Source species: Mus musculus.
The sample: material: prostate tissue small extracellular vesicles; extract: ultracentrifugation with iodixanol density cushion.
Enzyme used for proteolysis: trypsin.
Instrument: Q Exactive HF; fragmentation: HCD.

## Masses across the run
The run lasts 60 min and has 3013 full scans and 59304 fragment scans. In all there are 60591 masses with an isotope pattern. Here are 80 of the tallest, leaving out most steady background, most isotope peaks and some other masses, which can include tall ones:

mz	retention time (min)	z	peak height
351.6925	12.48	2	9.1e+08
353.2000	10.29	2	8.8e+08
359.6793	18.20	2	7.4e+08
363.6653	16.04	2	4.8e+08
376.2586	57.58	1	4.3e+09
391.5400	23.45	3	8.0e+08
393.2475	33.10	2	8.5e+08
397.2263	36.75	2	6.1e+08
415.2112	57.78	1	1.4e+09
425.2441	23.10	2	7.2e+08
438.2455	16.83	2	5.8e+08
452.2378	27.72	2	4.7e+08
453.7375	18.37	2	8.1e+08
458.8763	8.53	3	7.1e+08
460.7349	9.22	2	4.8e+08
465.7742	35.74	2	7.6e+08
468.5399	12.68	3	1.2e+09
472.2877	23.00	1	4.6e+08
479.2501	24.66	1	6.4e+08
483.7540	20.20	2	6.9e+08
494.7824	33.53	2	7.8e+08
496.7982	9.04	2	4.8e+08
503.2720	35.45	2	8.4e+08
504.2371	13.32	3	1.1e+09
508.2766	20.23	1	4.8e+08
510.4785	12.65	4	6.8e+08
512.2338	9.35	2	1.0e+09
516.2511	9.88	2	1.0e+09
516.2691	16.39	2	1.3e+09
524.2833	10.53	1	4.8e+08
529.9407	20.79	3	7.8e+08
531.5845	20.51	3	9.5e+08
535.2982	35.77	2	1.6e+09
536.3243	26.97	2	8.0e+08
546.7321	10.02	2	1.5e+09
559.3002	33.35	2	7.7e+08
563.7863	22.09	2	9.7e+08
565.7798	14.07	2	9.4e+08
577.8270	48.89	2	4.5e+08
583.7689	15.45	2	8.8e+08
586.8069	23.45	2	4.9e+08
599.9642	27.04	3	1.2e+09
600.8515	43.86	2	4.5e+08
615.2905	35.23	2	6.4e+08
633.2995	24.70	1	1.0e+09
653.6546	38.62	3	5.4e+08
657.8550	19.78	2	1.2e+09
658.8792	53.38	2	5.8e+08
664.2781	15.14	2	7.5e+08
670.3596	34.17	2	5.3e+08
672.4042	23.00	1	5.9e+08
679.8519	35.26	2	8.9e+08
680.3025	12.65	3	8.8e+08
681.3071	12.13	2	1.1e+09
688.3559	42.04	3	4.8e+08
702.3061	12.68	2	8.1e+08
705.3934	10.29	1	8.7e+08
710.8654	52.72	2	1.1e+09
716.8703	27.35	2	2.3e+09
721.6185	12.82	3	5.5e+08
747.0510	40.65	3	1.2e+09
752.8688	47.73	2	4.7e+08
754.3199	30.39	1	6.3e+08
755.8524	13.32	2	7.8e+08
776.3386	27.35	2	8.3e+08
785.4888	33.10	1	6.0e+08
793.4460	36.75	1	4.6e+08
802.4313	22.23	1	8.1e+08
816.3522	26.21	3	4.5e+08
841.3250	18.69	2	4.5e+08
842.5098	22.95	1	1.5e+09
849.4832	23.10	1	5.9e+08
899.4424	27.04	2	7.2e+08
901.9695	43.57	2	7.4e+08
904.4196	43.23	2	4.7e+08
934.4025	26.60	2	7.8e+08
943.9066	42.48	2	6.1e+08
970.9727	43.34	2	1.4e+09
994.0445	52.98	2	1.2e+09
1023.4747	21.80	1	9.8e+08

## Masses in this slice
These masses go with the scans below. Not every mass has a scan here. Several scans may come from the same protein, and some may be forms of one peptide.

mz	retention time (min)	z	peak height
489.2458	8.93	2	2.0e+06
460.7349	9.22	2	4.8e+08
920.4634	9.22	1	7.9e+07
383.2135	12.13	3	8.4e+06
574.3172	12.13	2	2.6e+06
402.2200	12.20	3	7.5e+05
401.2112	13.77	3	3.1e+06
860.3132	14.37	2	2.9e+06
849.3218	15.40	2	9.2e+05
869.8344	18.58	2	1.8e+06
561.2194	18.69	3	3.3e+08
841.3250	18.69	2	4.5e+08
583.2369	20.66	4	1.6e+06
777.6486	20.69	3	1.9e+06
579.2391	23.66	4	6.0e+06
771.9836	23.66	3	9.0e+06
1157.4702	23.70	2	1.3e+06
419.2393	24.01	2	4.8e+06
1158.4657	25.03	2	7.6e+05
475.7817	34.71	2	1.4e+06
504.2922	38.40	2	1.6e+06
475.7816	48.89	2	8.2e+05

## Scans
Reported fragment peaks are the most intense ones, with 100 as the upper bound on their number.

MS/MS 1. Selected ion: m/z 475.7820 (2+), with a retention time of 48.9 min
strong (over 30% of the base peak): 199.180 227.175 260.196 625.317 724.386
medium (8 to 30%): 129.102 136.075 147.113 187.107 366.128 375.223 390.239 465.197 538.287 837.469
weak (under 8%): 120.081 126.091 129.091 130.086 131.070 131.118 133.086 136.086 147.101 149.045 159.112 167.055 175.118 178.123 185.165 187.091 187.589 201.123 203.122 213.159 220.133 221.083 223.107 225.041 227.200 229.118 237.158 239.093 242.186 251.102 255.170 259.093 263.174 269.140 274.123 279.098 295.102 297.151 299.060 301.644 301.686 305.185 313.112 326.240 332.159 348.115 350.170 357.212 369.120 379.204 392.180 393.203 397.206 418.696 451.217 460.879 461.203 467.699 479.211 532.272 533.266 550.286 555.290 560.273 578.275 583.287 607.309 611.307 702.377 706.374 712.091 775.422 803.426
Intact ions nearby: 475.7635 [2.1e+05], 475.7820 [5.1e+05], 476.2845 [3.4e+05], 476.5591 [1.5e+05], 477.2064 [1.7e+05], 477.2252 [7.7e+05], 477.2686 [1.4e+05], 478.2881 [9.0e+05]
Fragment ions: 147.113 [y1], 260.196 [y2], 375.223 [y3], 538.287 [y4], 625.317 [y5], 724.386 [y6], 837.469 [y7], 227.175 [b2], 326.240 [b3], 129.102 [y1-H2O], 130.086 [y1-NH3], 242.186 [y2-H2O], 357.212 [y3-H2O], 607.309 [y5-H2O], 706.374 [y6-H2O], 199.180 [a2], 159.112 [internal VS-CO], 185.165 [internal LV-CO], 187.107 [internal VS], 201.123 [internal DL-CO], 213.159 [internal LV], 223.107 [internal SY-CO], 229.118 [internal DL], 251.102 [internal SY], 279.098 [internal YD], 332.159 [internal VSY-H2O], 348.115 [internal SYD-H2O], 350.170 [internal VSY], 366.128 [internal SYD], 392.180 [internal YDL], 465.197 [internal VSYD], 479.211 [internal SYDL], 136.075 [imm Y]
ID: LLVSYDLK 99%

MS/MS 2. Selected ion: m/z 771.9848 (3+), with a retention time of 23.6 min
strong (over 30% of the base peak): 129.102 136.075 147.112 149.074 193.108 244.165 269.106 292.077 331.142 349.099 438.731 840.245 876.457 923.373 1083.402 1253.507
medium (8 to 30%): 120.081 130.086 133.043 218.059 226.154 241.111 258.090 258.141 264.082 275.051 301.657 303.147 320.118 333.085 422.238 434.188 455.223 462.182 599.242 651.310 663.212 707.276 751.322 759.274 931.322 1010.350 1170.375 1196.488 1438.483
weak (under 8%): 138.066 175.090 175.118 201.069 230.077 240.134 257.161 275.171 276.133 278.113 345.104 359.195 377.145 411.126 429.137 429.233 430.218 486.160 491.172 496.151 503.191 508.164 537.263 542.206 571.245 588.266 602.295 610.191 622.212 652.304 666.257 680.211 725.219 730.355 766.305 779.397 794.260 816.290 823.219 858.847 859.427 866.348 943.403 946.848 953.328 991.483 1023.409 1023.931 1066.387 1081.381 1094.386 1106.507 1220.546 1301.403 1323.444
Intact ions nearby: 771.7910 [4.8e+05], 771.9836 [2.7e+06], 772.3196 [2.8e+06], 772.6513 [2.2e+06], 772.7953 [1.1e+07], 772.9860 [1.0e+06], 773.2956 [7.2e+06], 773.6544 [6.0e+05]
Fragment ions: 147.112 [y1], 275.171 [y2], 422.238 [y3], 537.263 [y4], 651.310 [y5], 779.397 [y6], 876.457 [y7], 438.731 [y7++], 991.483 [y8], 1106.507 [y9], 1220.546 [y10], 943.403 [y16++], 1023.409 [y17++], 269.106 [b2], 429.137 [b3], 486.160 [b4], 599.242 [b5], 759.274 [b6], 816.290 [b7], 931.322 [b8], 1094.386 [b9], 1323.444 [b11], 1438.483 [b12], 946.848 [b16++], 129.102 [y1-H2O], 130.086 [y1-NH3], 257.161 [y2-H2O], 258.141 [y2-NH3], 859.427 [y7-NH3], 430.218 [y7-NH3++], 411.126 [b3-H2O], 241.111 [a2], 571.245 [a5], 1066.387 [a9], 766.305 [precursor-NH3+++], 331.142 [internal C(cam)GL], 333.085 [internal C(cam)GD], 345.104 [internal NDD], 349.099 [internal MC(cam)G], 377.145 [internal NDF], 455.223 [internal DPKN], 462.182 [internal MC(cam)GL], 491.172 [internal C(cam)GLC(cam)], 496.151 [internal C(cam)GDY], 508.164 [internal DYND], 602.295 [internal PKNDF], 730.355 [internal PKNDFQ], 120.081 [imm F], 133.043 [imm C(cam)], 136.075 [imm Y]
ID: HMC(cam)GLC(cam)GDYNDDPKNDFQK 99%

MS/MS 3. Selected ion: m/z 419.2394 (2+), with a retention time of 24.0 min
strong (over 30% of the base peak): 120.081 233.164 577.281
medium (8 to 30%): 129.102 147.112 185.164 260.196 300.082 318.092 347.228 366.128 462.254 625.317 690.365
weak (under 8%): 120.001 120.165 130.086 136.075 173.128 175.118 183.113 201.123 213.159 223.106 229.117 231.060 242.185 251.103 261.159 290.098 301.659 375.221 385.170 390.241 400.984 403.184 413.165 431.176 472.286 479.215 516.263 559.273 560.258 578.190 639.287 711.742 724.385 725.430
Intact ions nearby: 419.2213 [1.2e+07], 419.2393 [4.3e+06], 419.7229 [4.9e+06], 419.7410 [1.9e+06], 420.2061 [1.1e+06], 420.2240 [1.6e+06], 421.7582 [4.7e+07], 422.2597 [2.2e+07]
Against scan 1, the neutral mass is about 113.09 Da lighter. Shared peaks include that scan's y1, y2, y3, y5 and y6. Moved by the same mass: that scan's b3 to 213.159 (b2 here).
Fragment ions: 147.112 [y1], 260.196 [y2], 375.221 [y3], 625.317 [y5], 724.385 [y6], 213.159 [b2], 129.102 [y1-H2O], 130.086 [y1-NH3], 242.185 [y2-H2O], 185.164 [a2], 366.128 [internal SYD], 479.215 [internal SYDL], 136.075 [imm Y]
ID: LVSYDLK 95%

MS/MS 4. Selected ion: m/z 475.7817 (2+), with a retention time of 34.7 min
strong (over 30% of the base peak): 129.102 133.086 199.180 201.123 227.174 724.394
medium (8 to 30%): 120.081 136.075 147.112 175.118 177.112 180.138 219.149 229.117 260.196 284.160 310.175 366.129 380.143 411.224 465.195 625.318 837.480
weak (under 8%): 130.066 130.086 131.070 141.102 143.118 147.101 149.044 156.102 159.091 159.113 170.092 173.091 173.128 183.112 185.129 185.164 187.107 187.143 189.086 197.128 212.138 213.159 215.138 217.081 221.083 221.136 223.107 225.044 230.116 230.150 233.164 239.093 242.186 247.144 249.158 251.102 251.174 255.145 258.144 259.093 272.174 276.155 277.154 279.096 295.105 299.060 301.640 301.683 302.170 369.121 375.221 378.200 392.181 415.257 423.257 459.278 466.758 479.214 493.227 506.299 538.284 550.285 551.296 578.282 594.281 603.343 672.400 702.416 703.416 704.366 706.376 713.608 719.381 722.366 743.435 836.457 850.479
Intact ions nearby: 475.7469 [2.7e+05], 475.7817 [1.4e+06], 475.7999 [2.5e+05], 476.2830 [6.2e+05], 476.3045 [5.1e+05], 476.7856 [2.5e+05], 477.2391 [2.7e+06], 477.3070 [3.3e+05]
Same precursor as scan 1, but 14 min earlier. Shared peaks include scan 1's b2, y1, y2, y3, y4, y5, y6 and y7.
Fragment ions: 147.112 [y1], 260.196 [y2], 375.221 [y3], 538.284 [y4], 625.318 [y5], 724.394 [y6], 837.480 [y7], 227.174 [b2], 129.102 [y1-H2O], 130.086 [y1-NH3], 242.186 [y2-H2O], 706.376 [y6-H2O], 199.180 [a2], 366.129 [internal SYD], 392.181 [internal YDL], 465.195 [internal VSYD], 479.214 [internal SYDL], 136.075 [imm Y]
ID: LLVSYDLK 99%

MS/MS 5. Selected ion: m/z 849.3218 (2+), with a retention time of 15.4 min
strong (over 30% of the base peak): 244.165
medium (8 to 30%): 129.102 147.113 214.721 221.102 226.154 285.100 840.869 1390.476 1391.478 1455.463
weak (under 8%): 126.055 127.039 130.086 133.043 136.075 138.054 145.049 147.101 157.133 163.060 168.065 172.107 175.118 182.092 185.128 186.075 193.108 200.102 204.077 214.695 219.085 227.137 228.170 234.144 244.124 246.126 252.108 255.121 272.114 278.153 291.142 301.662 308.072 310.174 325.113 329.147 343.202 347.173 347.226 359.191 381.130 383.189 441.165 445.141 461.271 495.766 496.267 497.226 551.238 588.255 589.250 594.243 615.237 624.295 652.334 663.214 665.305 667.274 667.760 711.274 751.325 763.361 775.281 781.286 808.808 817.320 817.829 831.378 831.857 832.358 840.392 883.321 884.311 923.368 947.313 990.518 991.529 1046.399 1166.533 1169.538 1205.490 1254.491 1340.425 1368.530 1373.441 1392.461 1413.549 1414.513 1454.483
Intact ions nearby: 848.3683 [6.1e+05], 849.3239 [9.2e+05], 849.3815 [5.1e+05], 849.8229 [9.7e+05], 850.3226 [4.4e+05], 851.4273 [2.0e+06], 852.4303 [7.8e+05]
Fragment ions: 147.113 [y1], 244.165 [y2], 359.191 [y3], 588.255 [y5], 751.325 [y6], 923.368 [y8], 1413.549 [y12], 285.100 [b2], 615.237 [b5], 775.281 [b6], 947.313 [b8], 1454.483 [b12], 129.102 [y1-H2O], 130.086 [y1-NH3], 226.154 [y2-H2O], 227.137 [y2-NH3], 221.102 [b2-CH4SO], 381.130 [b3-CH4SO], 551.238 [b5-CH4SO], 883.321 [b8-CH4SO], 1390.476 [b12-CH4SO], 817.320 [precursor-CH4SO++], 133.043 [imm C(cam)], 136.075 [imm Y], 817.829 [precursor-CH4SO++ isotope], 1391.478 [b12-CH4SO isotope]
ID: HM(ox)C(cam)GLC(cam)GDYNDDPK 99%

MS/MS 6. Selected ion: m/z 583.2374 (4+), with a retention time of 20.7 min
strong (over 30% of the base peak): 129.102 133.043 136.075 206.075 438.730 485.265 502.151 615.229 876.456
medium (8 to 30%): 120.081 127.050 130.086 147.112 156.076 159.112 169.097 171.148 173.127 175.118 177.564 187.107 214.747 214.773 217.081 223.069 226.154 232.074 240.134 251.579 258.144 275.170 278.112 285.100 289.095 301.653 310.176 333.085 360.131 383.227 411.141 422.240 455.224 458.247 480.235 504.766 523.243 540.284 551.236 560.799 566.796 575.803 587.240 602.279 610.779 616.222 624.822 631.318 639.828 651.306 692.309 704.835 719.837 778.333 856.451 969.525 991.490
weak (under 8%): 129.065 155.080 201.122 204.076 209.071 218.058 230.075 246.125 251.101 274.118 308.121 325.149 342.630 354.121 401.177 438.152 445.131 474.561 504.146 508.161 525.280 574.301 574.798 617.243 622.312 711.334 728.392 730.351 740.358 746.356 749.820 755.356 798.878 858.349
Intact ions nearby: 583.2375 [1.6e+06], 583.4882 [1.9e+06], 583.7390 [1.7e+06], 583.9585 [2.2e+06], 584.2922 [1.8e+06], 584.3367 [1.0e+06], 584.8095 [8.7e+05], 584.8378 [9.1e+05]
Compared with scan 2, this peptide measures about 15.99 Da heavier. Shared peaks include scan 2's y1, y2, y3, y5, y7 and y7++. Shifted by that mass: that scan's b2 to 285.100, b3 to 445.131, b4 to 502.151, b5 to 615.229.
Fragment ions: 147.112 [y1], 275.170 [y2], 422.240 [y3], 651.306 [y5], 876.456 [y7], 438.730 [y7++], 610.779 [y10++], 692.309 [y11++], 749.820 [y12++], 778.333 [y13++], 858.349 [y14++], 285.100 [b2], 445.131 [b3], 223.069 [b3++], 502.151 [b4], 251.579 [b4++], 615.229 [b5], 308.121 [b5++], 129.102 [y1-H2O], 130.086 [y1-NH3], 258.144 [y2-NH3], 438.152 [b4-CH4SO], 551.236 [b5-CH4SO], 587.240 [a5], 333.085 [internal C(cam)GD], 455.224 [internal DPKN], 508.161 [internal DYND], 730.351 [internal PKNDFQ], 120.081 [imm F], 133.043 [imm C(cam)], 136.075 [imm Y]
ID: HM(ox)C(cam)GLC(cam)GDYNDDPKNDFQK 99%

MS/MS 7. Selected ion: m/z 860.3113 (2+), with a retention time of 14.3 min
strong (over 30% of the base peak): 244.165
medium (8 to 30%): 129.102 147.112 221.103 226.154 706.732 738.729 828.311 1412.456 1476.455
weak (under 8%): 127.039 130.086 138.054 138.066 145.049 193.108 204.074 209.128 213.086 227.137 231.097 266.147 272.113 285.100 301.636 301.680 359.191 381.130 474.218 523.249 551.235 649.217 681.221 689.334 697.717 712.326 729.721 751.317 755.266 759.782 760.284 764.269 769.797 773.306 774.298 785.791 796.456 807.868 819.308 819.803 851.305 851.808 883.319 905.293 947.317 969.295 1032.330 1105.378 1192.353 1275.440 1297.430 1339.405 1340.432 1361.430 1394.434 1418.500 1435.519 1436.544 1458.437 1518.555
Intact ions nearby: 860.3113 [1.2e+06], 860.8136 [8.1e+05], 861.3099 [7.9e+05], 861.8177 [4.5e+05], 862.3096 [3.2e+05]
Compared with scan 5, this peptide measures about 21.98 Da heavier. Recurring here: scan 5's b2, y1, y2, y3 and y6. Moved by the same mass: that scan's b8 to 969.295, b12 to 1476.455, y12 to 1435.519.
Fragment ions: 147.112 [y1], 244.165 [y2], 359.191 [y3], 474.218 [y4], 751.317 [y6], 1105.378 [y9], 1435.519 [y12], 285.100 [b2], 969.295 [b8], 1361.430 [b11], 681.221 [b11++], 1476.455 [b12], 738.729 [b12++], 129.102 [y1-H2O], 130.086 [y1-NH3], 226.154 [y2-H2O], 227.137 [y2-NH3], 1418.500 [y12-NH3], 1518.555 [y13-CH4SO], 221.103 [b2-CH4SO], 381.130 [b3-CH4SO], 551.235 [b5-CH4SO], 905.293 [b8-CH4SO], 1297.430 [b11-CH4SO], 1412.456 [b12-CH4SO], 1458.437 [b12-H2O], 729.721 [b12-H2O++], 828.311 [precursor-CH4SO++], 851.305 [precursor-H2O++], 213.086 [internal DP], 851.808 [precursor-H2O++ isotope]
ID: HM(ox)C(cam)GLC(cam)GDYNDDPK plus a sodium ion in place of a proton (+21.982 Da), site not determined 90%

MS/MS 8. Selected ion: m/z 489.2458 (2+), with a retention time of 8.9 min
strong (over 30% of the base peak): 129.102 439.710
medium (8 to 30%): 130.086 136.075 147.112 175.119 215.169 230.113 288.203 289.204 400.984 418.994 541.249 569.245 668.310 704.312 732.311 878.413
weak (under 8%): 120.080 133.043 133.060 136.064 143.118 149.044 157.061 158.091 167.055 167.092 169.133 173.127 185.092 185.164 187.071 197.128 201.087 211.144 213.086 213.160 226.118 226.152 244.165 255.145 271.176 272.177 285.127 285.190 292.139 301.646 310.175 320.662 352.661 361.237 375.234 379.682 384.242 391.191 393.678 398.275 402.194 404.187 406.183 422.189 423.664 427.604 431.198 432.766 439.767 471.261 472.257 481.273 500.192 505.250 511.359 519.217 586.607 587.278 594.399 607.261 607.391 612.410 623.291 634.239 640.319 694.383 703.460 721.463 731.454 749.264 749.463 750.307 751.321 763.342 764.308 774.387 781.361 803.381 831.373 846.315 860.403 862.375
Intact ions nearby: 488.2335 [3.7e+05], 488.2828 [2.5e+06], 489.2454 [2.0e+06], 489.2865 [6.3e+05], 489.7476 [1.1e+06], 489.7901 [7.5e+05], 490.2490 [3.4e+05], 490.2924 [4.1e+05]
Fragment ions: 147.112 [y1], 310.175 [y2], 587.278 [y4], 781.361 [y5], 878.413 [y6], 439.710 [y6++], 197.128 [b2], 505.250 [b4], 668.310 [b5], 831.373 [b6], 129.102 [y1-H2O], 130.086 [y1-NH3], 431.198 [y6-NH3++], 169.133 [a2], 640.319 [a5], 803.381 [a6], 406.183 [internal PH(cam)N], 569.245 [internal PH(cam)NY], 732.311 [internal PH(cam)NYY], 136.075 [imm Y]
ID: VPH(cam)NYYK 90%

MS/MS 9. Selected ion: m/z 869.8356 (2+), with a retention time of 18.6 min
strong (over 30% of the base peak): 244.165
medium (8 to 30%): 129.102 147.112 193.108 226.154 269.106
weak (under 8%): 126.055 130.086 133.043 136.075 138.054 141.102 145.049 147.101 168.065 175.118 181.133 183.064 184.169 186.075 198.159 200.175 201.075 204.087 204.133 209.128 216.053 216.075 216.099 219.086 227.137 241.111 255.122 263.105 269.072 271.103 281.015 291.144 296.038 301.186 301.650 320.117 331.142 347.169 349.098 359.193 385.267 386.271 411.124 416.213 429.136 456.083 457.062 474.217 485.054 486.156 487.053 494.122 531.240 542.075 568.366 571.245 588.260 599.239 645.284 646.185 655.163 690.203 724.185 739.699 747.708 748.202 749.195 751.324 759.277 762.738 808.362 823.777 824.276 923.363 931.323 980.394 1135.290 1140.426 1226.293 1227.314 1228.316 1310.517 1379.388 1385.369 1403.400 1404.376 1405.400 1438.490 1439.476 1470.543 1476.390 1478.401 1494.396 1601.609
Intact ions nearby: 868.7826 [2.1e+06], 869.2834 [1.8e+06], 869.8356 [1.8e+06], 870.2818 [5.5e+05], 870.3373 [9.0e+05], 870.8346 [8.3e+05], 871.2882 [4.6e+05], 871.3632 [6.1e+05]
Fragment ions: 147.112 [y1], 244.165 [y2], 359.193 [y3], 474.217 [y4], 588.260 [y5], 751.324 [y6], 923.363 [y7], 980.394 [y8], 1140.426 [y9], 1310.517 [y11], 1470.543 [y12], 1601.609 [y13], 269.106 [b2], 429.136 [b3], 486.156 [b4], 599.239 [b5], 759.277 [b6], 129.102 [y1-H2O], 130.086 [y1-NH3], 226.154 [y2-H2O], 227.137 [y2-NH3], 411.124 [b3-H2O], 241.111 [a2], 571.245 [a5], 331.142 [internal C(cam)GL], 349.098 [internal MC(cam)G], 133.043 [imm C(cam)], 136.075 [imm Y]
ID: HMC(cam)GLC(cam)GD(cam)YNDDPK 30%; HMC(cam)GLC(cam)GDYNDD(cam)PK 20%; HMC(cam)GLC(cam)GDYND(cam)DPK 20%; other 30%
The peaks do not settle the modification site.

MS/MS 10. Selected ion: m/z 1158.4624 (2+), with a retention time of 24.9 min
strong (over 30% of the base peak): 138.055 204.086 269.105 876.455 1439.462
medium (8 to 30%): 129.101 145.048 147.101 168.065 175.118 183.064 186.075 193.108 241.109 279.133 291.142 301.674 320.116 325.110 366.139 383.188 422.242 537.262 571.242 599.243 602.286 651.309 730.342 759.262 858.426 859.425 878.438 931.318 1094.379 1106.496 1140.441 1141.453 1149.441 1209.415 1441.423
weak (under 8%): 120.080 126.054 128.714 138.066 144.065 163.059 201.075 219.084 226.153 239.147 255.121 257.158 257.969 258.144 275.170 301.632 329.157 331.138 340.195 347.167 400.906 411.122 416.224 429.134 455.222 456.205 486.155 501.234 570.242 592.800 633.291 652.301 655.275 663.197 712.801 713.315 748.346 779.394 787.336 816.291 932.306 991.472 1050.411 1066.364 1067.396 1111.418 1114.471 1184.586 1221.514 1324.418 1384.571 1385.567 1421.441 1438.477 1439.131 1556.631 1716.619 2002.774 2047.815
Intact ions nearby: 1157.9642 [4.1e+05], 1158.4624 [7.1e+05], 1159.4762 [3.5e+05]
Fragment ions: 275.170 [y2], 422.242 [y3], 537.262 [y4], 651.309 [y5], 779.394 [y6], 876.455 [y7], 991.472 [y8], 1106.496 [y9], 1221.514 [y10], 1384.571 [y11], 1556.631 [y13], 269.105 [b2], 429.134 [b3], 486.155 [b4], 599.243 [b5], 759.262 [b6], 816.291 [b7], 931.318 [b8], 1094.379 [b9], 1209.415 [b10], 1324.418 [b11], 1439.462 [b12], 129.101 [y1-H2O], 257.158 [y2-H2O], 258.144 [y2-NH3], 633.291 [y5-H2O], 858.426 [y7-H2O], 859.425 [y7-NH3], 411.122 [b3-H2O], 1421.441 [b12-H2O], 241.109 [a2], 571.242 [a5], 1149.441 [precursor-NH3++], 226.153 [internal PK], 340.195 [internal PKN], 455.222 [internal DPKN], 456.205 [internal DDPK], 602.286 [internal PKNDF], 120.080 [imm F], 1385.567 [y11 isotope]
ID: HMC(cam)GLC(cam)GDYN(deam)DDPKNDFQK isolated at M+1 90%

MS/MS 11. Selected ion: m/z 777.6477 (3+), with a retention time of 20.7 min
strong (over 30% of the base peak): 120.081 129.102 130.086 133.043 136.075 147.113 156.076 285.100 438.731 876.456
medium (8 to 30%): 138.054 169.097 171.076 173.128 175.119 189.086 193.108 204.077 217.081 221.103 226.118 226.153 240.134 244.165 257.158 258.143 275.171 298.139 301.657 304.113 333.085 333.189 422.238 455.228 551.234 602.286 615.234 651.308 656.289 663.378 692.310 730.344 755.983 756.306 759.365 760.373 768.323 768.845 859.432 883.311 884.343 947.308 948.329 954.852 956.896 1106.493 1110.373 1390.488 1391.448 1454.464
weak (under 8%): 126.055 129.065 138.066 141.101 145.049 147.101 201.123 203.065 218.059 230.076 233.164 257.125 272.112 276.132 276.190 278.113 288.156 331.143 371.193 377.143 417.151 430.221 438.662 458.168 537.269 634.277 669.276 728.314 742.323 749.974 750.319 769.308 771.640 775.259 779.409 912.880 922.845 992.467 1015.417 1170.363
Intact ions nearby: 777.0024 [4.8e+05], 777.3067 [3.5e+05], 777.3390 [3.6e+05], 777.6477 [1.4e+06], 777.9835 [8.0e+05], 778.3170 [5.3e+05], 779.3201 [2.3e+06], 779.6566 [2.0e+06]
Fragment ions: 147.113 [y1], 275.171 [y2], 422.238 [y3], 537.269 [y4], 651.308 [y5], 779.409 [y6], 876.456 [y7], 438.731 [y7++], 1106.493 [y9], 692.310 [y11++], 285.100 [b2], 615.234 [b5], 775.259 [b6], 947.308 [b8], 1110.373 [b9], 1454.464 [b12], 954.852 [b16++], 129.102 [y1-H2O], 130.086 [y1-NH3], 257.158 [y2-H2O], 258.143 [y2-NH3], 634.277 [y5-NH3], 859.432 [y7-NH3], 430.221 [y7-NH3++], 221.103 [b2-CH4SO], 551.234 [b5-CH4SO], 883.311 [b8-CH4SO], 755.983 [precursor-CH4SO+++], 771.640 [precursor-NH3+++], 331.143 [internal C(cam)GL], 333.085 [internal C(cam)GD], 377.143 [internal NDF], 730.344 [internal PKNDFQ], 120.081 [imm F], 133.043 [imm C(cam)], 136.075 [imm Y]
ID: HM(ox)C(cam)GLC(cam)GDYNDDPKNDFQK isolated at M+1 98%

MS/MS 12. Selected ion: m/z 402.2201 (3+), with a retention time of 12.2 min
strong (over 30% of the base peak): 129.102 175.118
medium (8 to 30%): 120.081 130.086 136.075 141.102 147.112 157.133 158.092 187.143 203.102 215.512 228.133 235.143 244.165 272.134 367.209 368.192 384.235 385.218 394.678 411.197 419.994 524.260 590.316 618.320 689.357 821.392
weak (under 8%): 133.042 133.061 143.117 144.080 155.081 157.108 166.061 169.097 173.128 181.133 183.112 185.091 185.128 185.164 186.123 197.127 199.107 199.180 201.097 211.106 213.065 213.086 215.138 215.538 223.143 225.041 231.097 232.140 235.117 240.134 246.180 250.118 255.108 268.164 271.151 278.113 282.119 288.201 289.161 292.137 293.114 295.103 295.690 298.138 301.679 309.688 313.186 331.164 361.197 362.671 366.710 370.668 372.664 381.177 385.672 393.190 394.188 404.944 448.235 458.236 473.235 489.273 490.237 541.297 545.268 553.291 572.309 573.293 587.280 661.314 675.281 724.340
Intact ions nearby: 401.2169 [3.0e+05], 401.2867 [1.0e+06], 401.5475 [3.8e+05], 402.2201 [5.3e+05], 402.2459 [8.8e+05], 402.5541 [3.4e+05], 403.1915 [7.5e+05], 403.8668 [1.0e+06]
Against scan 8, the neutral mass is about 227.16 Da heavier. The peaks in common include scan 8's y1 and y4. Shifted by that mass, divided by the ion's charge: scan 8's y6++ to 553.291 (y8++ here).
Fragment ions: 147.112 [y1], 473.235 [y3], 587.280 [y4], 724.340 [y5], 362.671 [y5++], 821.392 [y6], 411.197 [y6++], 553.291 [y8++], 309.688 [b5++], 366.710 [b6++], 448.235 [b7++], 129.102 [y1-H2O], 130.086 [y1-NH3], 268.164 [b2-NH3], 136.075 [imm Y]
ID: VK(cam)VPHNYYK 75%; other 25%

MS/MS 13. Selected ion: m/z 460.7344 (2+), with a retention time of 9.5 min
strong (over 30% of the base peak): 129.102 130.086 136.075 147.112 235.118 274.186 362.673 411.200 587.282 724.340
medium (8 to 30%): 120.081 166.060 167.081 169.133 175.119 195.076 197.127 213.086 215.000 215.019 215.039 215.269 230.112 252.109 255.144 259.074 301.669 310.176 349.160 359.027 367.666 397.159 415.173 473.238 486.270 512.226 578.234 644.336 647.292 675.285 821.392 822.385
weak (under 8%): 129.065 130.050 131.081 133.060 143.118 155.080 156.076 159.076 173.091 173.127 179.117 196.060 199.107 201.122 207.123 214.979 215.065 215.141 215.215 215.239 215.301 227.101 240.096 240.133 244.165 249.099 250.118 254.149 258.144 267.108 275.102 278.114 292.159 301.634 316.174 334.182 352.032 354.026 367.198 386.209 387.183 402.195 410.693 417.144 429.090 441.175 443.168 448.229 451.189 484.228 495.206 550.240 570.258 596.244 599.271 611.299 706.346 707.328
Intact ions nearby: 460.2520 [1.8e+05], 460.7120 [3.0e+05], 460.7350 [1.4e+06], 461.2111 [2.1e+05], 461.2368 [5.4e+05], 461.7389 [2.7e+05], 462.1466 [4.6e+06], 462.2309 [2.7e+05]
Compared with scan 8, this peptide measures about 57.02 Da lighter. The peaks in common include scan 8's b2, y1, y2 and y4. Moved by the same mass, divided by the ion's charge: scan 8's b4 to 448.229, y5 to 724.340, y6 to 821.392, y6++ to 411.200.
Fragment ions: 147.112 [y1], 310.176 [y2], 473.238 [y3], 587.282 [y4], 724.340 [y5], 362.673 [y5++], 821.392 [y6], 411.200 [y6++], 197.127 [b2], 448.229 [b4], 129.102 [y1-H2O], 130.086 [y1-NH3], 570.258 [y4-NH3], 179.117 [b2-H2O], 316.174 [b3-H2O], 169.133 [a2], 349.160 [internal PHN], 415.173 [internal HNY], 441.175 [internal NYY], 512.226 [internal PHNY], 578.234 [internal HNYY], 675.285 [internal PHNYY], 136.075 [imm Y]
ID: VPHNYYK 99%

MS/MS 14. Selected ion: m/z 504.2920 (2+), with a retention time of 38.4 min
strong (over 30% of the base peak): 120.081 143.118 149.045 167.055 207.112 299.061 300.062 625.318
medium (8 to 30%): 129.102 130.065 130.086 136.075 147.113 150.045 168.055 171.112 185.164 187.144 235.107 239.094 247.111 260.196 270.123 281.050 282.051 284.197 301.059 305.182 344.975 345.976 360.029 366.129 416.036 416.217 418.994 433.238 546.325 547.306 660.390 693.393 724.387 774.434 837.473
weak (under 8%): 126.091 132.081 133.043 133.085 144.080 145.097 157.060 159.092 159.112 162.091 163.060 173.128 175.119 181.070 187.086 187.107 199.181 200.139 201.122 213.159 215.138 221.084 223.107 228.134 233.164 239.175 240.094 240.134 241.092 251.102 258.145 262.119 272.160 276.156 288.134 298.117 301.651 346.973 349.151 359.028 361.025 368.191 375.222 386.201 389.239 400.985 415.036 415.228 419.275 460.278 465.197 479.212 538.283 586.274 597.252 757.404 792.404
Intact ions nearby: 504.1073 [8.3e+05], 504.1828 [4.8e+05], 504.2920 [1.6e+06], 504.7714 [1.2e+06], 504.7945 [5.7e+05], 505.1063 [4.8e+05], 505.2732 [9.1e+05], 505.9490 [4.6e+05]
Compared with scan 1, this peptide measures about 57.02 Da heavier. Recurring here: scan 1's y1, y2, y3, y4, y5, y6 and y7. Shifted by that mass: that scan's b2 to 284.197 (b3 here).
Fragment ions: 147.113 [y1], 260.196 [y2], 375.222 [y3], 538.283 [y4], 625.318 [y5], 724.387 [y6], 837.473 [y7], 171.112 [b2], 284.197 [b3], 129.102 [y1-H2O], 130.086 [y1-NH3], 143.118 [a2], 136.075 [imm Y]
ID: GLLVSYDLK 99%

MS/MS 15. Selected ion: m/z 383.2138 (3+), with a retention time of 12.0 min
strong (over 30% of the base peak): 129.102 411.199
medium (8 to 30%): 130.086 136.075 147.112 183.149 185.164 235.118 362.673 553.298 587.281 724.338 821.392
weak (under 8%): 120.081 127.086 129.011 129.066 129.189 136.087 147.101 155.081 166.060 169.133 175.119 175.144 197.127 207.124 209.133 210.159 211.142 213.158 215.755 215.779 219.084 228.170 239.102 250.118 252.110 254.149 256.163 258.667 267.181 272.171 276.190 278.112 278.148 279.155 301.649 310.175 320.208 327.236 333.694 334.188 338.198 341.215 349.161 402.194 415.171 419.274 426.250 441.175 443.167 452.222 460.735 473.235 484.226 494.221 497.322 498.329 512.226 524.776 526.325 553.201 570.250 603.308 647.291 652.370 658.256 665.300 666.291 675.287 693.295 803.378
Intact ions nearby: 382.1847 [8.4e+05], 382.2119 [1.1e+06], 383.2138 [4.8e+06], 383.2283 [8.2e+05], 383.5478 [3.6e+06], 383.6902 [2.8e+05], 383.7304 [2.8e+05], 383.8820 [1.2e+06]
Compared with scan 8, the neutral mass is about 170.14 Da heavier. The peaks in common include that scan's y1, y2 and y4. Shifted by that mass, divided by the ion's charge: that scan's y6++ to 524.776 (y8++ here).
Fragment ions: 147.112 [y1], 310.175 [y2], 473.235 [y3], 587.281 [y4], 724.338 [y5], 362.673 [y5++], 821.392 [y6], 411.199 [y6++], 460.735 [y7++], 524.776 [y8++], 228.170 [b2], 327.236 [b3], 338.198 [b6++], 129.102 [y1-H2O], 130.086 [y1-NH3], 570.250 [y4-NH3], 452.222 [y7-NH3++], 210.159 [b2-H2O], 211.142 [b2-NH3], 272.171 [b5-H2O++], 334.188 [internal VPH], 349.161 [internal PHN], 415.171 [internal HNY], 441.175 [internal NYY], 512.226 [internal PHNY], 675.287 [internal PHNYY], 136.075 [imm Y]
ID: VKVPHNYYK 99%

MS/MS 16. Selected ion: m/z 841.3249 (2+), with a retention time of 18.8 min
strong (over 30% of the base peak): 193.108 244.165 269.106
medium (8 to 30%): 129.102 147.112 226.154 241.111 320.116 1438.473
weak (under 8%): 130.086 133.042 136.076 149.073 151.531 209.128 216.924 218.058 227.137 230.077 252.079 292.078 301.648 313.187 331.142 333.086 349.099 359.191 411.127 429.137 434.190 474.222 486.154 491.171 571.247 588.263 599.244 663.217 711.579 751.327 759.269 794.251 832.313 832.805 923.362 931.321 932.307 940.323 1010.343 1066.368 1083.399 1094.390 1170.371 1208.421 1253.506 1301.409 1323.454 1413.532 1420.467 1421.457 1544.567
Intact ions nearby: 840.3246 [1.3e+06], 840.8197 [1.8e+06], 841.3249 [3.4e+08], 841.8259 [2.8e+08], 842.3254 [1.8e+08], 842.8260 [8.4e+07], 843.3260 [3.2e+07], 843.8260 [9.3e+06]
Against scan 5, this peptide measures about 15.99 Da lighter. Recurring here: scan 5's y1, y2, y3, y5, y6, y8 and y12. Shifted by that mass: that scan's b2 to 269.106, b5 to 599.244, b8 to 931.321, b12 to 1438.473.
Fragment ions: 147.112 [y1], 244.165 [y2], 359.191 [y3], 474.222 [y4], 588.263 [y5], 751.327 [y6], 923.362 [y8], 1083.399 [y9], 1253.506 [y11], 1413.532 [y12], 1544.567 [y13], 269.106 [b2], 429.137 [b3], 486.154 [b4], 599.244 [b5], 759.269 [b6], 931.321 [b8], 1094.390 [b9], 1208.421 [b10], 1323.454 [b11], 1438.473 [b12], 129.102 [y1-H2O], 130.086 [y1-NH3], 226.154 [y2-H2O], 227.137 [y2-NH3], 1066.368 [y9-NH3], 411.127 [b3-H2O], 1420.467 [b12-H2O], 1421.457 [b12-NH3], 241.111 [a2], 571.247 [a5], 832.313 [precursor-H2O++], 832.805 [precursor-NH3++], 218.058 [internal C(cam)G], 230.077 [internal ND], 292.078 [internal MC(cam)], 331.142 [internal C(cam)GL], 333.086 [internal C(cam)GD], 349.099 [internal MC(cam)G], 491.171 [internal C(cam)GLC(cam)], 133.042 [imm C(cam)], 136.076 [imm Y]
ID: HMC(cam)GLC(cam)GDYNDDPK 99%

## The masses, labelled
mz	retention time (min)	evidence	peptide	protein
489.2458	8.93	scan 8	VPH(cam)NYYK	Fcgbpl1
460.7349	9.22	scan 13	VPHNYYK	Fcgbpl1
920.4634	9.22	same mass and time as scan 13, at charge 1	VPHNYYK	Fcgbpl1
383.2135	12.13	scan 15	VKVPHNYYK	Fcgbpl1
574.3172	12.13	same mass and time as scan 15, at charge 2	VKVPHNYYK	Fcgbpl1
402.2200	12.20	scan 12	VK(cam)VPHNYYK (uncertain)	Fcgbpl1, if the peptide is right
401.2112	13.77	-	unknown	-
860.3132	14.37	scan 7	HM(ox)C(cam)GLC(cam)GDYNDDPK plus a sodium ion in place of a proton (+21.982 Da), site not determined	Fcgbpl1
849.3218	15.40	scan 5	HM(ox)C(cam)GLC(cam)GDYNDDPK	Fcgbpl1
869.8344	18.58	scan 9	HMC(cam)GLC(cam)GD(cam)YNDDPK (only a guess)	Fcgbpl1, if the peptide is right
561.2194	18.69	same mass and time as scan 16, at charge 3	HMC(cam)GLC(cam)GDYNDDPK	Fcgbpl1
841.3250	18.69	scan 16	HMC(cam)GLC(cam)GDYNDDPK	Fcgbpl1
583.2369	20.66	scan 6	HM(ox)C(cam)GLC(cam)GDYNDDPKNDFQK	Fcgbpl1
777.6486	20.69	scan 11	HM(ox)C(cam)GLC(cam)GDYNDDPKNDFQK isolated at M+1	Fcgbpl1
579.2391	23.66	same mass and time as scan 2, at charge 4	HMC(cam)GLC(cam)GDYNDDPKNDFQK	Fcgbpl1
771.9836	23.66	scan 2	HMC(cam)GLC(cam)GDYNDDPKNDFQK	Fcgbpl1
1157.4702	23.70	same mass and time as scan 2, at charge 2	HMC(cam)GLC(cam)GDYNDDPKNDFQK	Fcgbpl1
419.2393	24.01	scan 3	LVSYDLK	Fcgbpl1
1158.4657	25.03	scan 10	HMC(cam)GLC(cam)GDYN(deam)DDPKNDFQK isolated at M+1	Fcgbpl1
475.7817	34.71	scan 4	LLVSYDLK	Fcgbpl1
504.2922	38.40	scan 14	GLLVSYDLK	Fcgbpl1
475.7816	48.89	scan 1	LLVSYDLK	Fcgbpl1

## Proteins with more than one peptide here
- Scans 1, 2, 3, 4, 5, 6, 7, 8, 10, 11, 13, 14, 15 and 16: 7 peptides of Mucin-2 (Fcgbpl1, E9PVG8). These scans cover residues 945-953 and 958-985 of its 2581 residues. Scans 9 and 12 may belong here too.